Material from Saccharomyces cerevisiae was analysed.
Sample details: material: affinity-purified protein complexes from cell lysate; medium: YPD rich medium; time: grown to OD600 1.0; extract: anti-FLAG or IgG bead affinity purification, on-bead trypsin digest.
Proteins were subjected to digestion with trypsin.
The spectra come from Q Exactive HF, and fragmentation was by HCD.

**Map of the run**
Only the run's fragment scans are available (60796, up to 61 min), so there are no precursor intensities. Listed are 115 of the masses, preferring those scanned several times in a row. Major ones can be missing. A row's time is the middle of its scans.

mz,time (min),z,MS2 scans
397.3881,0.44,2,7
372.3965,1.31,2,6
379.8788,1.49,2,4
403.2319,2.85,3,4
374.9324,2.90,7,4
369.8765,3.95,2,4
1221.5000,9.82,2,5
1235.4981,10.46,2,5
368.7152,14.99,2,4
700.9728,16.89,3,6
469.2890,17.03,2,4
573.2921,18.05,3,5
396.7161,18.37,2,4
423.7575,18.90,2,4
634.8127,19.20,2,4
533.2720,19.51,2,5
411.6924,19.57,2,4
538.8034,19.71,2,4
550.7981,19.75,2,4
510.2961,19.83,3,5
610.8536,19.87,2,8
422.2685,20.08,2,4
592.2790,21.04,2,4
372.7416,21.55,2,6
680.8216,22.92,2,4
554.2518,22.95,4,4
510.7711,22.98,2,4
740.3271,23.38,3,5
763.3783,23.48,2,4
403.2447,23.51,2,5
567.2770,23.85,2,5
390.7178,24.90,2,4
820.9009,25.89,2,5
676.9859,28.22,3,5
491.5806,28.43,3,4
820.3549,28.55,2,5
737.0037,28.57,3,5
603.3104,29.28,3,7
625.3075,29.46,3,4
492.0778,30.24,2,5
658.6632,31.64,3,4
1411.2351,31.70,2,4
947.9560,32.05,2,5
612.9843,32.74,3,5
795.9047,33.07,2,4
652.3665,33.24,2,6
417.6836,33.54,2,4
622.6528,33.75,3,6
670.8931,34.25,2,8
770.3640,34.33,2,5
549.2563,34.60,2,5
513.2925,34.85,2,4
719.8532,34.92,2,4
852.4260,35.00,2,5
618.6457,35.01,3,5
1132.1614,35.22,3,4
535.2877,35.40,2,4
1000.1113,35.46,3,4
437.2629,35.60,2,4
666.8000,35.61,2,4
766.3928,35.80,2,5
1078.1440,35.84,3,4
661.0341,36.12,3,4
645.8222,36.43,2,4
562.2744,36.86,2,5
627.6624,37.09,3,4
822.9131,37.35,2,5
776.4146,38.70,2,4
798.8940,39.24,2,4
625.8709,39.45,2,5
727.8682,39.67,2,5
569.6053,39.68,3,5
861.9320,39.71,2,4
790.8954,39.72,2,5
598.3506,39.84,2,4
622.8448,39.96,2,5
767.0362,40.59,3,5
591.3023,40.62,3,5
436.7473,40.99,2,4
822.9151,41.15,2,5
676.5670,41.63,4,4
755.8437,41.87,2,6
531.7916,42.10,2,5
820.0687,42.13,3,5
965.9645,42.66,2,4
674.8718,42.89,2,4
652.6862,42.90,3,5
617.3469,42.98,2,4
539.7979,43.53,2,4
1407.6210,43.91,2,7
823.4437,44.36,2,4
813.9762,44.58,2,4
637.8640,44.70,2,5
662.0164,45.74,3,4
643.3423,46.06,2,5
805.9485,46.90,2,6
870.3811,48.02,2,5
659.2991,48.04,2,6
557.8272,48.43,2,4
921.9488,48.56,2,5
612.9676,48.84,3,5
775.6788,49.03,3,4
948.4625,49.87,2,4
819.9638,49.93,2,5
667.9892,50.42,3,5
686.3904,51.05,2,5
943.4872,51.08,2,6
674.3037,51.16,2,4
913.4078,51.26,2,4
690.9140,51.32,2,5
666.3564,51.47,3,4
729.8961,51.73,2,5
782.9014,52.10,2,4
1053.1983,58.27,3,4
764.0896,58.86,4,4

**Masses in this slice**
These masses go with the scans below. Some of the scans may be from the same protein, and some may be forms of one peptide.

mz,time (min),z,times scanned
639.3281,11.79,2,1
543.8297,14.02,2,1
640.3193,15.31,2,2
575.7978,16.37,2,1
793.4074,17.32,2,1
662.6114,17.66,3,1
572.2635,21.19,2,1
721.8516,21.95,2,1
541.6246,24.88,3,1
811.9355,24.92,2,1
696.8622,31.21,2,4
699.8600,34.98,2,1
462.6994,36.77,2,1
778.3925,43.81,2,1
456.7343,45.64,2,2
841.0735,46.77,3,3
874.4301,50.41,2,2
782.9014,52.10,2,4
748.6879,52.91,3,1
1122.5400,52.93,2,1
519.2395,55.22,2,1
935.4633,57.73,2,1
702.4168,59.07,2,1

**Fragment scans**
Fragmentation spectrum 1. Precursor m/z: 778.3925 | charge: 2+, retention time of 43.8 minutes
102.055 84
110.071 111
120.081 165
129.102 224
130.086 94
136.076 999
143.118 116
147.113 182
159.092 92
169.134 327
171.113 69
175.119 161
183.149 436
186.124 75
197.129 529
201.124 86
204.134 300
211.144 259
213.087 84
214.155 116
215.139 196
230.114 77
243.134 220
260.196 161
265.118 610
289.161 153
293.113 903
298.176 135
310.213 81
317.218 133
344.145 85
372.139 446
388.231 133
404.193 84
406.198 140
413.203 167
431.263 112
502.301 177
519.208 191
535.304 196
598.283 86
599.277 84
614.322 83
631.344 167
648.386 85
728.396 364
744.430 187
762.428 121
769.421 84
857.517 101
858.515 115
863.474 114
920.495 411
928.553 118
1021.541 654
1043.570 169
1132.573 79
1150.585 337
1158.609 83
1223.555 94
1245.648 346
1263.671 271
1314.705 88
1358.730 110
Sequence: YELETGTNLFVNR
Assignment confidence: confident, 99%
Assignments: 102.055 (Imm-E); 120.081 (Imm-F); 136.076 (Imm-Y); 175.119 (y1); 215.139 (internal EL-CO); 243.134 (internal EL); 265.118 (a2); 289.161 (y2); 293.113 (b2); 388.231 (y3); 406.198 (b3); 535.304 (y4); 648.386 (y5); 762.428 (y6); 863.474 (y7); 920.495 (y8); 1021.541 (y9); 1132.573 (y10-H2O); 1150.585 (y10); 1263.671 (y11)

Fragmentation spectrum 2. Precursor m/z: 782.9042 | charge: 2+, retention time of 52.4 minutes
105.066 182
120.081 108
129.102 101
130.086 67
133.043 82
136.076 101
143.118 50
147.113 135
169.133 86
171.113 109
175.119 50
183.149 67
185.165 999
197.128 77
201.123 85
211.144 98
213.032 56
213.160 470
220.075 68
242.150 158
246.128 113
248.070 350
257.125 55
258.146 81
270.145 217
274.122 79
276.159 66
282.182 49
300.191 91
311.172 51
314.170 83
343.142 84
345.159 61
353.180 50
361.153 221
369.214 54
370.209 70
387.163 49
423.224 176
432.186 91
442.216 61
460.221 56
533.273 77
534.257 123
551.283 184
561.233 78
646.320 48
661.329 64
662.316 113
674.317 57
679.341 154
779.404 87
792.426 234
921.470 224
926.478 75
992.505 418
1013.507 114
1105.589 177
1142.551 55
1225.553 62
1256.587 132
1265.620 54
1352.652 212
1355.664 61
Sequence: VISC[Carbamidomethyl]LAELQQFEK
Assignment confidence: confident, 99%
Assignments: 120.081 (Imm-F); 129.102 (y1-H2O); 130.086 (y1-NH3); 133.043 (Imm-C(cam)); 147.113 (y1); 185.165 (a2); 201.123 (internal IS); 213.160 (b2); 220.075 (internal SC[Carbamidomethyl]-CO); 242.150 (internal LQ); 246.128 (internal C[Carbamidomethyl]L-CO); 248.070 (internal SC[Carbamidomethyl]); 257.125 (internal QQ); 258.146 (y2-H2O); 274.122 (internal C[Carbamidomethyl]L); 282.182 (b3-H2O); 300.191 (b3); 314.170 (internal LAE); 343.142 (internal ISC[Carbamidomethyl]-H2O); 345.159 (internal C[Carbamidomethyl]LA); 361.153 (internal ISC[Carbamidomethyl]); 370.209 (internal LQQ); 423.224 (y3); 442.216 (b4-H2O); 460.221 (b4); 533.273 (y4-H2O); 534.257 (y4-NH3); 551.283 (y4); 661.329 (y5-H2O); 662.316 (y5-NH3); 679.341 (y5); 792.426 (y6); 921.470 (y7); 992.505 (y8); 1105.589 (y9); 1265.620 (y10); 1352.652 (y11)

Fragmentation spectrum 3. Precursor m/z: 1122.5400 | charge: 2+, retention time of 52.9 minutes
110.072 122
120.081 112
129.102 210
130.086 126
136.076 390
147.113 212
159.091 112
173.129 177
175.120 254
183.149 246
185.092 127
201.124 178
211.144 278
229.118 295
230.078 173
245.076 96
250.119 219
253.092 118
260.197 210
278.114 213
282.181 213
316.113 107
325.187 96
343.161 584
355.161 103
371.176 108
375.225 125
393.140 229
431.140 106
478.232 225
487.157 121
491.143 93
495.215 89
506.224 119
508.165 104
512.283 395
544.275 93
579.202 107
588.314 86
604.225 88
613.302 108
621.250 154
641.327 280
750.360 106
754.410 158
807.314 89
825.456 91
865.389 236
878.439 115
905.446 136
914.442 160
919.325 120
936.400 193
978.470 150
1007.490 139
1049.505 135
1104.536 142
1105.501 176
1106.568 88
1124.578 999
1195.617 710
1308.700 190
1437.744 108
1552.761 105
Sequence: LDNYDADEIAPLC[Carbamidomethyl]IEHDLK
Assignment confidence: fairly confident, 90%
Assignments: 110.072 (Imm-H); 129.102 (y1-H2O); 130.086 (y1-NH3); 136.076 (Imm-Y); 147.113 (y1); 183.149 (internal PL-CO); 201.124 (a2); 211.144 (internal PL); 229.118 (b2); 230.078 (internal DN); 245.076 (internal DE); 250.119 (internal NY-CO); 253.092 (internal HD); 260.197 (y2); 278.114 (internal NY); 282.181 (internal IAP); 316.113 (internal ADE); 343.161 (b3); 371.176 (internal PLC[Carbamidomethyl]); 375.225 (y3); 393.140 (internal DNY); 431.140 (internal DADE); 478.232 (a4); 506.224 (b4); 508.165 (internal DNYD); 512.283 (y4); 604.225 (b5-NH3); 613.302 (internal PLC[Carbamidomethyl]IE); 621.250 (b5); 641.327 (y5); 750.360 (internal PLC[Carbamidomethyl]IEH); 754.410 (y6); 807.314 (b7); 914.442 (y7); 919.325 (b8-NH3); 1106.568 (y9-H2O); 1124.578 (y9); 1195.617 (y10); 1308.700 (y11); 1437.744 (y12); 1552.761 (y13)

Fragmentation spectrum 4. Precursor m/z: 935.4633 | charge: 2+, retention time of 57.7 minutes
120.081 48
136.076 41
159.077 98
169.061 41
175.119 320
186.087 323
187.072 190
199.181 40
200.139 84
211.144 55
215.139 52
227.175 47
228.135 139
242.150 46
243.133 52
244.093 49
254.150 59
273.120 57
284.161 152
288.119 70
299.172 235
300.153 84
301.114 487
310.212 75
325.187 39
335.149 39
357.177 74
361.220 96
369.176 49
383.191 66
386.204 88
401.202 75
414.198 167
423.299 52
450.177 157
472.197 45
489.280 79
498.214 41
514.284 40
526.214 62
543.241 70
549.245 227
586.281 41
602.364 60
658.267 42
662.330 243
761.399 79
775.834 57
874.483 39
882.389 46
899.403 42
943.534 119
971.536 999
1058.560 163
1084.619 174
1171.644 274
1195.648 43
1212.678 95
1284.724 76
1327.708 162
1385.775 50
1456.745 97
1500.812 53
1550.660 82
Sequence: DANLEDQLPLVIVC[Carbamidomethyl]DR
Assignment confidence: fairly confident, 90%
Assignments: 159.077 (a2); 169.061 (b2-H2O); 175.119 (y1); 186.087 (internal AN); 187.072 (b2); 200.139 (internal NL-CO); 211.144 (internal LP); 215.139 (internal LE-CO); 228.135 (internal NL); 242.150 (internal QL); 243.133 (internal LE); 244.093 (internal DQ); 273.120 (a3); 299.172 (internal ANL); 301.114 (b3); 310.212 (internal PLV); 357.177 (internal NLE); 386.204 (a4); 414.198 (b4); 423.299 (internal LPLV); 450.177 (y3); 526.214 (b5-NH3); 543.241 (b5); 549.245 (y4); 658.267 (b6); 662.330 (y5); 761.399 (y6); 874.483 (y7); 882.389 (b8-NH3); 899.403 (b8); 971.536 (y8); 1084.619 (y9); 1195.648 (y10-NH3); 1212.678 (y10); 1327.708 (y11); 1456.745 (y12)

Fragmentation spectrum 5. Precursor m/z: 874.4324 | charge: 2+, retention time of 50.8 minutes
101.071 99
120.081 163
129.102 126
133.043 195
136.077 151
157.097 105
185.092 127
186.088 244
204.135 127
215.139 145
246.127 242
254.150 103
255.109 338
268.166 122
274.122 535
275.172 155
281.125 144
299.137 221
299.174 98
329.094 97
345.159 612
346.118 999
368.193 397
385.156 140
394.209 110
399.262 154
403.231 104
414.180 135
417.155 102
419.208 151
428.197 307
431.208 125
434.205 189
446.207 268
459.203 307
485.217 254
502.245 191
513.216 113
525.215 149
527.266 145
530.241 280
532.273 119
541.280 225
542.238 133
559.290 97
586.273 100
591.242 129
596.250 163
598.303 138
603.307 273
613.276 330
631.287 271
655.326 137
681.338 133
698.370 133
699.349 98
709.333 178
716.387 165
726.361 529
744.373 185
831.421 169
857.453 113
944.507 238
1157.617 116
Sequence: PSNYENVIDIAEQAGK
Assignment confidence: confident, 99%
Assignments: 101.071 (Imm-Q); 129.102 (y1-H2O); 136.077 (Imm-Y); 157.097 (a2); 185.092 (b2); 204.135 (y2); 275.172 (y3); 281.125 (b3-H2O); 299.137 (b3); 403.231 (y4); 532.273 (y5); 591.242 (b5); 603.307 (y6); 831.421 (y8); 944.507 (y9); 1157.617 (y11)

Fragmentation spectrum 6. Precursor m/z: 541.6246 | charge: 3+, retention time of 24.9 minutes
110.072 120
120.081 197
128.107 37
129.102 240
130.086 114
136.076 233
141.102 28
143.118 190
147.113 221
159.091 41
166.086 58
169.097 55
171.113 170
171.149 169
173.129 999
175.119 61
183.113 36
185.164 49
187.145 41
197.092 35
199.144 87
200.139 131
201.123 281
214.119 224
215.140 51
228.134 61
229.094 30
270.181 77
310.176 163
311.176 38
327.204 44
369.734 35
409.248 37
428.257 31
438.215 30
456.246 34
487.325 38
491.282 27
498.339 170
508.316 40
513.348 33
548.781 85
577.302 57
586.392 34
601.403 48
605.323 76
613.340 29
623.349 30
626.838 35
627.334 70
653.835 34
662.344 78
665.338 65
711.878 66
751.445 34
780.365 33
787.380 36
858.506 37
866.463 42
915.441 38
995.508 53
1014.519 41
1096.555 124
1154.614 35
Sequence: SLVNLTEDKDVVYK
Assignment confidence: confident, 99%
Assignments: 129.102 (y1-H2O); 130.086 (y1-NH3); 136.076 (Imm-Y); 147.113 (y1); 171.149 (internal VV-CO); 173.129 (a2); 183.113 (b2-H2O); 187.145 (internal LT-CO); 199.144 (internal VV); 200.139 (internal NL-CO); 201.123 (b2); 214.119 (internal VN); 215.140 (internal LT); 228.134 (internal NL); 310.176 (y2); 327.204 (internal LVN); 409.248 (y3); 491.282 (y4-NH3); 508.316 (y4); 548.781 (y9 2+); 605.323 (y10 2+); 623.349 (y5); 653.835 (y11-NH3 2+); 662.344 (y11 2+); 711.878 (y12 2+); 866.463 (y7); 995.508 (y8); 1096.555 (y9)

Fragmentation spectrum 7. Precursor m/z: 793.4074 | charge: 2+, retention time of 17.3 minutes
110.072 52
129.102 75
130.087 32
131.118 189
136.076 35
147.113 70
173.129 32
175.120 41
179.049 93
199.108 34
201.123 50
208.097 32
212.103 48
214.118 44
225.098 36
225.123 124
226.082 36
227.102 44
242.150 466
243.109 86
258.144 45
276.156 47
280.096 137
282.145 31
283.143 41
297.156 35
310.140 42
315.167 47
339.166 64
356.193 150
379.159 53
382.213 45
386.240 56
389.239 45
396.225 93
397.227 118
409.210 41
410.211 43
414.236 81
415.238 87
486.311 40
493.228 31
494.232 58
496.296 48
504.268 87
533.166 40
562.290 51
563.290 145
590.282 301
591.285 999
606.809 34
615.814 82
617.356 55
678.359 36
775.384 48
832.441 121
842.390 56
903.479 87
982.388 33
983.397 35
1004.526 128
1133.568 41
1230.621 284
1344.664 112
Sequence: LQNPETASQIDIEK
Assignment confidence: confident, 99%
Assignments: 129.102 (y1-H2O); 130.087 (y1-NH3); 147.113 (y1); 225.123 (b2-NH3); 242.150 (b2); 258.144 (y2-H2O); 276.156 (y2); 339.166 (b3-NH3); 356.193 (b3); 389.239 (y3); 504.268 (y4); 606.809 (y11-H2O 2+); 615.814 (y11 2+); 617.356 (y5); 832.441 (y7); 903.479 (y8); 1004.526 (y9); 1133.568 (y10); 1230.621 (y11); 1344.664 (y12)

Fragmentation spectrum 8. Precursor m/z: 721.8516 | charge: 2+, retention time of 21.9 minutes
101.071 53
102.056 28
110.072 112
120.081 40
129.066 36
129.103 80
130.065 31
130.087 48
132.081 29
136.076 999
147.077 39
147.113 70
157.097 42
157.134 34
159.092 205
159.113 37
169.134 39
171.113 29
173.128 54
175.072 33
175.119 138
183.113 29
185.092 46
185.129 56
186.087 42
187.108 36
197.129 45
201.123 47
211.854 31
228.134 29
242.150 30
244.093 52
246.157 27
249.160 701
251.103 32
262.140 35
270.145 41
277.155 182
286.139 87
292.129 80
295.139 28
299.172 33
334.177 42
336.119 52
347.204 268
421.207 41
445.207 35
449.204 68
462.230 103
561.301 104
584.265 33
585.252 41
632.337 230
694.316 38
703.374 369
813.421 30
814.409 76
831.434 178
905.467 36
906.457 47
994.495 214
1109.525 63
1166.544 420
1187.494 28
Sequence: YLGDYQAAVDTAR
Assignment confidence: confident, 99%
Assignments: 101.071 (Imm-Q); 136.076 (Imm-Y); 171.113 (internal LG); 175.119 (y1); 242.150 (internal AAV); 246.157 (y2); 249.160 (a2); 277.155 (b2); 286.139 (internal LGD); 292.129 (internal YQ); 334.177 (b3); 336.119 (internal GDY); 347.204 (y3); 421.207 (a4); 445.207 (y4-NH3); 449.204 (b4); 462.230 (y4); 561.301 (y5); 632.337 (y6); 703.374 (y7); 813.421 (y8-H2O); 814.409 (y8-NH3); 831.434 (y8); 994.495 (y9); 1109.525 (y10); 1166.544 (y11)

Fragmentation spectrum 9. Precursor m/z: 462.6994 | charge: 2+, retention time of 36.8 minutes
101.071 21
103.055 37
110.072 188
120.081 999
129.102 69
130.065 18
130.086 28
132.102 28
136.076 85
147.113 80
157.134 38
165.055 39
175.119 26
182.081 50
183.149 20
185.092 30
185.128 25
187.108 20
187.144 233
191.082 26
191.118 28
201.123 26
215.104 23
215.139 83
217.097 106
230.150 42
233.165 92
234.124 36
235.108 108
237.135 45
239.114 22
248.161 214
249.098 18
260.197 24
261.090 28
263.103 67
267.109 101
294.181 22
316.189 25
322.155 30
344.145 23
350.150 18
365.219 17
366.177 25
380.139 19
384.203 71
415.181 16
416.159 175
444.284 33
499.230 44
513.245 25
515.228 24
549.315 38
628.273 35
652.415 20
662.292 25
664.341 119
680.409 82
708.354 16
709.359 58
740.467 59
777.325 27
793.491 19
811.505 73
Sequence: FDFVHEM
Assignment confidence: tentative, 60%
Assignments: 110.072 (Imm-H); 120.081 (Imm-F); 235.108 (a2); 261.090 (y2-H2O); 263.103 (b2); 366.177 (internal VHE); 384.203 (internal FVH); 416.159 (y3); 499.230 (internal DFVH); 513.245 (internal FVHE); 515.228 (y4); 662.292 (y5); 777.325 (y6)

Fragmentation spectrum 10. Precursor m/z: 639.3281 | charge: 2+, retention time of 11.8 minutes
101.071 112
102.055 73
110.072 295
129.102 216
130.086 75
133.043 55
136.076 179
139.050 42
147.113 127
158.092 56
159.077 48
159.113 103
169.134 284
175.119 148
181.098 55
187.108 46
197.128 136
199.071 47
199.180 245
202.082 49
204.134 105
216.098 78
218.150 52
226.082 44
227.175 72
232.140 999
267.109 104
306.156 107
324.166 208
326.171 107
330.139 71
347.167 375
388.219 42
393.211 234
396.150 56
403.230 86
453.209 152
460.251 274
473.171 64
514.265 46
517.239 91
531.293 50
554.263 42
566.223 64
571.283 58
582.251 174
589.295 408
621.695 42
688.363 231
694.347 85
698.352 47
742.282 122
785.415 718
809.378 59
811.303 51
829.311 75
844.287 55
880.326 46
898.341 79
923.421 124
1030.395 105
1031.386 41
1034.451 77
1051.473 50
Sequence: LLQNDYQNAAK
Assignment confidence: confident, 99%
Assignments: 101.071 (Imm-Q); 129.102 (y1-H2O); 130.086 (y1-NH3); 136.076 (Imm-Y); 147.113 (y1); 199.180 (a2); 218.150 (y2); 227.175 (b2); 403.230 (y4); 453.209 (y8-H2O 2+); 514.265 (y5-NH3); 517.239 (y9-H2O 2+); 531.293 (y5); 694.347 (y6); 809.378 (y7); 923.421 (y8); 1034.451 (y9-NH3); 1051.473 (y9)

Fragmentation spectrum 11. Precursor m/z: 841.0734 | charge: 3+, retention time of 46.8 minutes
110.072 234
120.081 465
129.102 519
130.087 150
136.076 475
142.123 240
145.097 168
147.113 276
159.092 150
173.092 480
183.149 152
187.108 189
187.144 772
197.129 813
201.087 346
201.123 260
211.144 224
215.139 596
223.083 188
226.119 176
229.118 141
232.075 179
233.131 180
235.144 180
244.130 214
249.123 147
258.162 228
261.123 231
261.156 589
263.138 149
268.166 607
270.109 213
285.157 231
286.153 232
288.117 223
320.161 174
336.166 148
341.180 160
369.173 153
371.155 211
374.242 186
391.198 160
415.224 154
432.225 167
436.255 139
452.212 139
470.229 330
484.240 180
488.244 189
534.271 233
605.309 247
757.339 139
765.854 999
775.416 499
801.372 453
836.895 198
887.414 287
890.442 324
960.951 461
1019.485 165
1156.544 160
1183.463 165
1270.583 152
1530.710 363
Sequence: ITAESVFTAAPYNHEN[Deamidated]GIAC[Carbamidomethyl]INK
Assignment confidence: confident, 99%
Assignments: 110.072 (Imm-H); 120.081 (Imm-F); 129.102 (y1-H2O); 130.087 (y1-NH3); 136.076 (Imm-Y); 145.097 (internal TA-CO); 147.113 (y1); 173.092 (internal TA); 187.108 (internal SV); 187.144 (a2); 197.129 (b2-H2O); 201.087 (internal AE); 215.139 (b2); 232.075 (internal AC[Carbamidomethyl]); 233.131 (internal PY-CO); 244.130 (y2-NH3); 249.123 (internal FT); 261.123 (internal PY); 261.156 (y2); 268.166 (b3-H2O); 320.161 (internal FTA); 341.180 (internal TAAP); 374.242 (y3); 391.198 (internal FTAA); 415.224 (b4); 484.240 (b5-H2O); 534.271 (y4); 605.309 (y5); 757.339 (y13-NH3 2+); 765.854 (y13 2+); 775.416 (y7); 801.372 (y14 2+); 836.895 (y15 2+); 887.414 (y16 2+); 890.442 (y8); 960.951 (y17 2+); 1019.485 (y9); 1156.544 (y10); 1270.583 (y11); 1530.710 (y13)

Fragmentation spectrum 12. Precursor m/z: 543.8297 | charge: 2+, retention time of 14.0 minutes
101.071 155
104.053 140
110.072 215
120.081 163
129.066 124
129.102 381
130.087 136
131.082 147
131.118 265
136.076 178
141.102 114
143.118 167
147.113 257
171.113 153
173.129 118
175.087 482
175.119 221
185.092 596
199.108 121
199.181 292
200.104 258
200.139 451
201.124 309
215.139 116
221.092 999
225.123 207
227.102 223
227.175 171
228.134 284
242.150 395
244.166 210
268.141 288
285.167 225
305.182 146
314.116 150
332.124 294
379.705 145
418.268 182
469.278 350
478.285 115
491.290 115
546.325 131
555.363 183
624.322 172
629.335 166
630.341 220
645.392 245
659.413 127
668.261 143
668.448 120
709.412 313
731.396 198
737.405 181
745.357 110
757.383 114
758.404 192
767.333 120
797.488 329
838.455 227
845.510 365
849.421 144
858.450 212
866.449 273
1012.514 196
Sequence: IQTVVQVATK
Assignment confidence: fairly confident, 90%
Assignments: 101.071 (Imm-Q); 129.102 (y1-H2O); 130.087 (y1-NH3); 147.113 (y1); 225.123 (b2-NH3); 242.150 (b2); 418.268 (y4); 478.285 (y9-H2O 2+); 546.325 (y5); 645.392 (y6); 845.510 (y8)

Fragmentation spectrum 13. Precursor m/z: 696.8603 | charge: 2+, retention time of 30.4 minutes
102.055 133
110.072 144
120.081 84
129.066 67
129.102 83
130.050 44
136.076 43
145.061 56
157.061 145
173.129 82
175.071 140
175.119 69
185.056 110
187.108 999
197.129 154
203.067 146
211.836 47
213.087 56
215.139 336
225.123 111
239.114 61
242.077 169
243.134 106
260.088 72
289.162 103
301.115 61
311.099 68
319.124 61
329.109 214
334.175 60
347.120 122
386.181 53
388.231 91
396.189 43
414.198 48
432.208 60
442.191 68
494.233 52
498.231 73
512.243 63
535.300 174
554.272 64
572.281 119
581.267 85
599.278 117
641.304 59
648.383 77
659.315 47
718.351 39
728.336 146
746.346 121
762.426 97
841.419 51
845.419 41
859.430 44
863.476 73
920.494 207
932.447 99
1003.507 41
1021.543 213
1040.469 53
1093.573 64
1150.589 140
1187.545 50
Compared with scan 1, the neutral mass is about 163.06 Da lighter. The peaks in common include scan 1's y3, y4, y5, y6, y7, y8, y9 and y10. Moved by the same mass: scan 1's b3 to 243.134 (b2 here).
Sequence: ELETGTNLFVNR
Assignment confidence: confident, 99%
Assignments: 102.055 (a1); 120.081 (Imm-F); 175.119 (y1); 215.139 (a2); 225.123 (b2-H2O); 243.134 (b2); 289.162 (y2); 388.231 (y3); 535.300 (y4); 648.383 (y5); 762.426 (y6); 863.476 (y7); 920.494 (y8); 1021.543 (y9); 1150.589 (y10)

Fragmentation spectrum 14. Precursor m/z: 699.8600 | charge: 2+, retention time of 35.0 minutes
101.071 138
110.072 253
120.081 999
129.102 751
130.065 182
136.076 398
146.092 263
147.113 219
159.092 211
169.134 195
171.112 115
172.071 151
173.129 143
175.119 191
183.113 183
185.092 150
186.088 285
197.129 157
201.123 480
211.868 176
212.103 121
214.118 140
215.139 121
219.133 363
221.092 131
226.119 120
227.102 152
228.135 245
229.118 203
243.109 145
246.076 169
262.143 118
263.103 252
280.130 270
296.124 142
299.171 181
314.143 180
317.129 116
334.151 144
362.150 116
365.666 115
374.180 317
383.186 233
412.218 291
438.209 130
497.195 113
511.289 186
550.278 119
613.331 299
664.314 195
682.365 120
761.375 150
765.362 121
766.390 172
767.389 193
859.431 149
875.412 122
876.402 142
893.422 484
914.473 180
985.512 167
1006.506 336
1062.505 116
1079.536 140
Sequence: HANLNNTQIINF
Assignment confidence: confident, 99%
Assignments: 101.071 (Imm-Q); 110.072 (Imm-H); 120.081 (Imm-F); 263.103 (y2-NH3); 280.130 (y2); 299.171 (internal ANL); 374.180 (b7-H2O 2+); 383.186 (b7 2+); 438.209 (b8-H2O 2+); 550.278 (b5); 664.314 (b6); 765.362 (b7); 875.412 (b8-H2O); 876.402 (b8-NH3); 893.422 (b8); 1006.506 (b9)

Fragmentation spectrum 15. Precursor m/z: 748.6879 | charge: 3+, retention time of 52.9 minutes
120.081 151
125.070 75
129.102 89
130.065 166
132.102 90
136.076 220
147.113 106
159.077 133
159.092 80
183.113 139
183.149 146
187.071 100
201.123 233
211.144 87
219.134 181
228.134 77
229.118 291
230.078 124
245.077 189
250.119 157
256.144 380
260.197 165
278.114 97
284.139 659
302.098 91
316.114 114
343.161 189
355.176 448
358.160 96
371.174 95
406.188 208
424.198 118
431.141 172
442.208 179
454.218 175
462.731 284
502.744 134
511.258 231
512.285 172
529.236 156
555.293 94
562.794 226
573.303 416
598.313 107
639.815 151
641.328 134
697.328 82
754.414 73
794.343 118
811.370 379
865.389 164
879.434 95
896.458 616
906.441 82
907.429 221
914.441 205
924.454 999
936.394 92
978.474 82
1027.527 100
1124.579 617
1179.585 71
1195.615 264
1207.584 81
Same neutral mass as scan 3, in a different charge state and at about the same time. Shared peaks include scan 3's y1, y2, y4, y5, y6, y7, y9 and y10.
Sequence: LDNYDADEIAPLC[Carbamidomethyl]IEHDLK
Assignment confidence: confident, 99%
Assignments: 129.102 (y1-H2O); 136.076 (Imm-Y); 147.113 (y1); 201.123 (a2); 229.118 (b2); 260.197 (y2); 302.098 (internal DAD); 316.114 (internal ADE); 343.161 (b3); 358.160 (internal DEI); 371.174 (internal PLC[Carbamidomethyl]); 431.141 (internal DADE); 512.285 (y4); 562.794 (y9 2+); 598.313 (y10 2+); 641.328 (y5); 754.414 (y6); 914.441 (y7); 1027.527 (y8); 1124.579 (y9); 1195.615 (y10)

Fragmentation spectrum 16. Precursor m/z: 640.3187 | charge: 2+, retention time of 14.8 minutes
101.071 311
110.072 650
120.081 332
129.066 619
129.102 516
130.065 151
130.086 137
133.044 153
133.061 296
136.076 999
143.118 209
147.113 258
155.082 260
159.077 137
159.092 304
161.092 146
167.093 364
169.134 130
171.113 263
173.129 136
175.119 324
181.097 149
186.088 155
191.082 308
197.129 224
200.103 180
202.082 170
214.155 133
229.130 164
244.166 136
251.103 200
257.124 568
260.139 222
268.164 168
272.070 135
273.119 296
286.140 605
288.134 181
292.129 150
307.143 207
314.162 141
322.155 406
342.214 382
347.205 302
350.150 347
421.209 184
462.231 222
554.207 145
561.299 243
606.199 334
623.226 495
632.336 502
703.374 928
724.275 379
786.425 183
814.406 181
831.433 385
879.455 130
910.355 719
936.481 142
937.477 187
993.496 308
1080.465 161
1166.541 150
Compared with scan 8, this peptide measures about 163.07 Da lighter. Shared peaks include scan 8's y1, y3, y4, y5, y6, y7, y8 and y11. Moved by the same mass: that scan's b3 to 171.113 (b2 here), b4 to 286.140 (b3 here).
Sequence: LGDYQAAVDTAR
Assignment confidence: confident, 99%
Assignments: 101.071 (Imm-Q); 136.076 (Imm-Y); 143.118 (a2); 171.113 (b2); 175.119 (y1); 229.130 (y2-NH3); 286.140 (b3); 347.205 (y3); 462.231 (y4); 561.299 (y5); 632.336 (y6); 703.374 (y7); 814.406 (y8-NH3); 831.433 (y8); 1166.541 (y11)

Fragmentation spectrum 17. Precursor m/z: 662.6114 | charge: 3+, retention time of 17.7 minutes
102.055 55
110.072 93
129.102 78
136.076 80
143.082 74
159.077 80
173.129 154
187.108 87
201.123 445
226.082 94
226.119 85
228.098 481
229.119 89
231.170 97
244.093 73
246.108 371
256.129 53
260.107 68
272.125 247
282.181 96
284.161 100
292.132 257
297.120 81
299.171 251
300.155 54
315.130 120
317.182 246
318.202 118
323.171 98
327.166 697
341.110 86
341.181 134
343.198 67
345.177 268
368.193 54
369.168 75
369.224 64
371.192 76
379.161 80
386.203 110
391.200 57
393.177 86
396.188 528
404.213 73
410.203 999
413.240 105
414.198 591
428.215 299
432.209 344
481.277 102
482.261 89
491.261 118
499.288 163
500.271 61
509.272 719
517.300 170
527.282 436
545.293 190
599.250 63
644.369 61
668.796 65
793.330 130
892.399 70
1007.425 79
Sequence: ENDQYDTLDVGHYC[Carbamidomethyl]EK
Assignment confidence: fairly confident, 90%
Assignments: 102.055 (a1); 110.072 (Imm-H); 129.102 (y1-H2O); 136.076 (Imm-Y); 226.082 (b2-H2O); 244.093 (b2); 341.110 (b3-H2O); 599.250 (y4); 668.796 (y11 2+); 793.330 (y6); 892.399 (y7); 1007.425 (y8)

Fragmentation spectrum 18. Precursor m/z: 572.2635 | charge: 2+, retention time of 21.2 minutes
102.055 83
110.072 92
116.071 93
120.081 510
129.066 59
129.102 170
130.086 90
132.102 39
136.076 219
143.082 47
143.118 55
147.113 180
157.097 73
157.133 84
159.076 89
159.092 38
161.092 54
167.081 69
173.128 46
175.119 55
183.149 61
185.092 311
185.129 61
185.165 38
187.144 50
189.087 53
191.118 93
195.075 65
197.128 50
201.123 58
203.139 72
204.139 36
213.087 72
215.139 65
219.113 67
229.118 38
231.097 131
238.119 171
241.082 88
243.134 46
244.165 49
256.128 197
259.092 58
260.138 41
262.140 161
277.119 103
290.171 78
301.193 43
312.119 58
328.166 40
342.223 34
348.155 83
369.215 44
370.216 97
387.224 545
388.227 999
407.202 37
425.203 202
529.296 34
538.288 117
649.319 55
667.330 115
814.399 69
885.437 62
Sequence: EEAFEIYDK
Assignment confidence: confident, 99%
Assignments: 102.055 (a1); 120.081 (Imm-F); 129.102 (y1-H2O); 130.086 (y1-NH3); 136.076 (Imm-Y); 147.113 (y1); 231.097 (a2); 241.082 (b2-H2O); 259.092 (b2); 262.140 (y2); 312.119 (b3-H2O); 348.155 (internal EAF); 425.203 (y3); 538.288 (y4); 649.319 (y5-H2O); 667.330 (y5); 814.399 (y6); 885.437 (y7)

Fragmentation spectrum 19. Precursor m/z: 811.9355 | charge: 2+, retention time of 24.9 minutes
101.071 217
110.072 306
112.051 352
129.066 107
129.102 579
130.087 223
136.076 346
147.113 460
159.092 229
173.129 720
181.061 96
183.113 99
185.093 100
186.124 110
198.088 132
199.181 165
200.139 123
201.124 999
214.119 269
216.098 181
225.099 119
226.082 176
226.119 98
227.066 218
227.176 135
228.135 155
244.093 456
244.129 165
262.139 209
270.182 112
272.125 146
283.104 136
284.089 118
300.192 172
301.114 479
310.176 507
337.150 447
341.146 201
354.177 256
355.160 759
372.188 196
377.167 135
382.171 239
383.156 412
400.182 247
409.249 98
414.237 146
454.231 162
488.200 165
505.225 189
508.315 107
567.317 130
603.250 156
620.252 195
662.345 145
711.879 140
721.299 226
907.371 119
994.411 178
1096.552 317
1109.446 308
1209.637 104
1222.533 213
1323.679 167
Same neutral mass as scan 6, at another charge and at about the same time. The peaks in common include scan 6's b2, y1, y2, y3, y4, y9, y11 2+ and y12 2+.
Sequence: SLVNLTEDKDVVYK
Assignment confidence: confident, 99%
Assignments: 129.102 (y1-H2O); 130.087 (y1-NH3); 136.076 (Imm-Y); 147.113 (y1); 173.129 (a2); 183.113 (b2-H2O); 201.124 (b2); 300.192 (b3); 310.176 (y2); 409.249 (y3); 414.237 (b4); 488.200 (internal EDKD); 508.315 (y4); 662.345 (y11 2+); 711.879 (y12 2+); 1096.552 (y9); 1209.637 (y10); 1323.679 (y11)

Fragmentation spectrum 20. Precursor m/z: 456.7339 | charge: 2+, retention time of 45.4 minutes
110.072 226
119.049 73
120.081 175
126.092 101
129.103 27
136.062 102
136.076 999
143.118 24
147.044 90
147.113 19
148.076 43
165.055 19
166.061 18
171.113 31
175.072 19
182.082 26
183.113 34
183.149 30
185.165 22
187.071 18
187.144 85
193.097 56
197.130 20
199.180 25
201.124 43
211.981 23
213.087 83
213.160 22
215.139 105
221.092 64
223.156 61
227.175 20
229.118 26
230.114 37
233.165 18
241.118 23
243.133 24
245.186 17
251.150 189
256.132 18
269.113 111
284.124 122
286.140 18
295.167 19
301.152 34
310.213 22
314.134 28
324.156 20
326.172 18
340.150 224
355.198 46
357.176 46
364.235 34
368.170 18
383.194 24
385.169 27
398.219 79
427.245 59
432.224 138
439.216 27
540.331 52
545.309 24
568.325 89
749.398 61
Sequence: YGFIHLY
Assignment confidence: fairly confident, 90%
Assignments: 110.072 (Imm-H); 120.081 (Imm-F); 136.076 (Imm-Y); 182.082 (y1); 193.097 (a2); 221.092 (b2); 223.156 (internal IH-CO); 251.150 (internal IH); 295.167 (y2); 364.235 (internal IHL); 398.219 (internal FIH); 432.224 (y3); 545.309 (y4); 749.398 (y6)

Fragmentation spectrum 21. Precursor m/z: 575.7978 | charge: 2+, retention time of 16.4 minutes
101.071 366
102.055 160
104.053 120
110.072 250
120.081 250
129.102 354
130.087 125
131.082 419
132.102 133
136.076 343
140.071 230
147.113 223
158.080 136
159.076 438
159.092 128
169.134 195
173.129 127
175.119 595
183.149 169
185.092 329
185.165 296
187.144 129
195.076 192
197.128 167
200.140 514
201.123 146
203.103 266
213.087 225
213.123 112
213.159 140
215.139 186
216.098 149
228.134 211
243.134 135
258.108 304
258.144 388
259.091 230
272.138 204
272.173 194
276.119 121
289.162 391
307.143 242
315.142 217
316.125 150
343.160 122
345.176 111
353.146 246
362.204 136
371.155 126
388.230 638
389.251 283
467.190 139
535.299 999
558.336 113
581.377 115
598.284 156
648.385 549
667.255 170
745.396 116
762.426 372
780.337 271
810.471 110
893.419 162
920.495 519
Compared with scan 13, this peptide measures about 242.12 Da lighter. Recurring here: scan 13's y1, y2, y3, y4, y5, y6 and y8.
Sequence: ETGTNLFVNR
Assignment confidence: confident, 99%
Assignments: 102.055 (a1); 120.081 (Imm-F); 175.119 (y1); 203.103 (a2); 213.087 (b2-H2O); 272.138 (y2-NH3); 289.162 (y2); 371.155 (b4-H2O); 388.230 (y3); 535.299 (y4); 598.284 (b6-H2O); 648.385 (y5); 745.396 (y6-NH3); 762.426 (y6); 920.495 (y8)

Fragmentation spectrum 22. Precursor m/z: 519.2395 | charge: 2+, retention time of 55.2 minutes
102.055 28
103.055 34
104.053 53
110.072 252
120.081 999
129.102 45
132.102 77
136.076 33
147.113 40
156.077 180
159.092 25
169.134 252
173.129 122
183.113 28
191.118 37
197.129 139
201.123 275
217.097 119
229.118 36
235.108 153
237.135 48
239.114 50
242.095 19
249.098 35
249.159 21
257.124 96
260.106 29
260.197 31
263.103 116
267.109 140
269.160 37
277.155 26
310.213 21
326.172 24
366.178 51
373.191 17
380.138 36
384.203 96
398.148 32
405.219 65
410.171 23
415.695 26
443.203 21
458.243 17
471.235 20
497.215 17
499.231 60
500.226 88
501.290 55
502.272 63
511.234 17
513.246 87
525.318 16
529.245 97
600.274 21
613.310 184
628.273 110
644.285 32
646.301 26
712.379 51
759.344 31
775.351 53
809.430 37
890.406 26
Sequence: FDFVHEMI
Assignment confidence: fairly confident, 95%
Assignments: 102.055 (Imm-E); 104.053 (Imm-M); 110.072 (Imm-H); 120.081 (Imm-F); 132.102 (y1); 235.108 (a2); 263.103 (b2); 366.178 (internal VHE); 380.138 (internal HEM-H2O); 384.203 (internal FVH); 398.148 (internal HEM); 410.171 (b3); 497.215 (internal VHEM); 499.231 (internal DFVH); 511.234 (y4-H2O); 513.246 (internal FVHE); 529.245 (y4); 646.301 (b5); 890.406 (y7)

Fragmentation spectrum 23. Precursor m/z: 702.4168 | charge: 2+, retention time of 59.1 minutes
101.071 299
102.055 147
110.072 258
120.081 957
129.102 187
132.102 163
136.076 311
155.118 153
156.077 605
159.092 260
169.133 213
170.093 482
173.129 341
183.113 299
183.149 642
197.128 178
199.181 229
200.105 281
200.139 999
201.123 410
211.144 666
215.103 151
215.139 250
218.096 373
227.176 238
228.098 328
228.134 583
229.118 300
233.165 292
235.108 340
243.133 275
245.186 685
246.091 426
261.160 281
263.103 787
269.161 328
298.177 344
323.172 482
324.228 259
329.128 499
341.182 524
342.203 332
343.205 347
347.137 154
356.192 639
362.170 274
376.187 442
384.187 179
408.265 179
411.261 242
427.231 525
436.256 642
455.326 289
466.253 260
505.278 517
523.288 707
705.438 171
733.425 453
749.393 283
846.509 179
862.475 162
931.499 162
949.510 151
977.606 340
Sequence: NIQAPPGAISPILL
Assignment confidence: confident, 99%
Assignments: 101.071 (Imm-Q); 132.102 (y1); 200.139 (a2); 227.176 (y2-H2O); 228.134 (b2); 245.186 (y2); 298.177 (internal ISP); 323.172 (internal APPG); 324.228 (internal PIL); 356.192 (b3); 411.261 (internal ISPI); 427.231 (b4); 436.256 (internal PPGAI); 455.326 (y4); 523.288 (internal PPGAIS); 749.393 (b8); 862.475 (b9); 931.499 (b10-H2O); 949.510 (b10); 977.606 (y10)

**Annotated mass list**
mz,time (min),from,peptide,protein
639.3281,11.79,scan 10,LLQNDYQNAAK,CHC1
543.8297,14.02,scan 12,IQTVVQVATK,CHC1
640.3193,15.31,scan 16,LGDYQAAVDTAR,CHC1
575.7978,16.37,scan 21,ETGTNLFVNR,CHC1
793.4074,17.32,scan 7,LQNPETASQIDIEK,CHC1
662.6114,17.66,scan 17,ENDQYDTLDVGHYC[Carbamidomethyl]EK,CHC1
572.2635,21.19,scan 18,EEAFEIYDK,CHC1
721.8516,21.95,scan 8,YLGDYQAAVDTAR,CHC1
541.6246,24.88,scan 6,SLVNLTEDKDVVYK,CHC1
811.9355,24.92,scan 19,SLVNLTEDKDVVYK,CHC1
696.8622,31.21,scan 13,ELETGTNLFVNR,CHC1
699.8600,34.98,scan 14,HANLNNTQIINF,CHC1
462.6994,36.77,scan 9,FDFVHEM (uncertain),"CHC1, if the peptide is right"
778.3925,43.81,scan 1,YELETGTNLFVNR,CHC1
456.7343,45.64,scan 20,YGFIHLY,CHC1
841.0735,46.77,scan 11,ITAESVFTAAPYNHEN[Deamidated]GIAC[Carbamidomethyl]INK,CHC1
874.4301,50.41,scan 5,PSNYENVIDIAEQAGK,CHC1
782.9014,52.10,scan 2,VISC[Carbamidomethyl]LAELQQFEK,CHC1
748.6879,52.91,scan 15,LDNYDADEIAPLC[Carbamidomethyl]IEHDLK,CHC1
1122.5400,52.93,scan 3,LDNYDADEIAPLC[Carbamidomethyl]IEHDLK,CHC1
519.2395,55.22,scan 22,FDFVHEMI,CHC1
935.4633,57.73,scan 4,DANLEDQLPLVIVC[Carbamidomethyl]DR,CHC1
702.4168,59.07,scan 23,NIQAPPGAISPILL,CHC1

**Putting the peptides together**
- Scans 1, 2, 3, 4, 5, 6, 7, 8, 10, 11, 12, 13, 14, 15, 16, 17, 18, 19, 20, 21, 22 and 23: 20 peptides of Clathrin heavy chain (CHC1, P22137). These scans cover residues 148-159, 285-326, 378-388, 407-420, 492-504, 541-554, 685-694, 723-736, 771-794, 902-917, 1053-1080, 1140-1155 and 1239-1251 of its 1653 residues. Scan 9 may belong here too.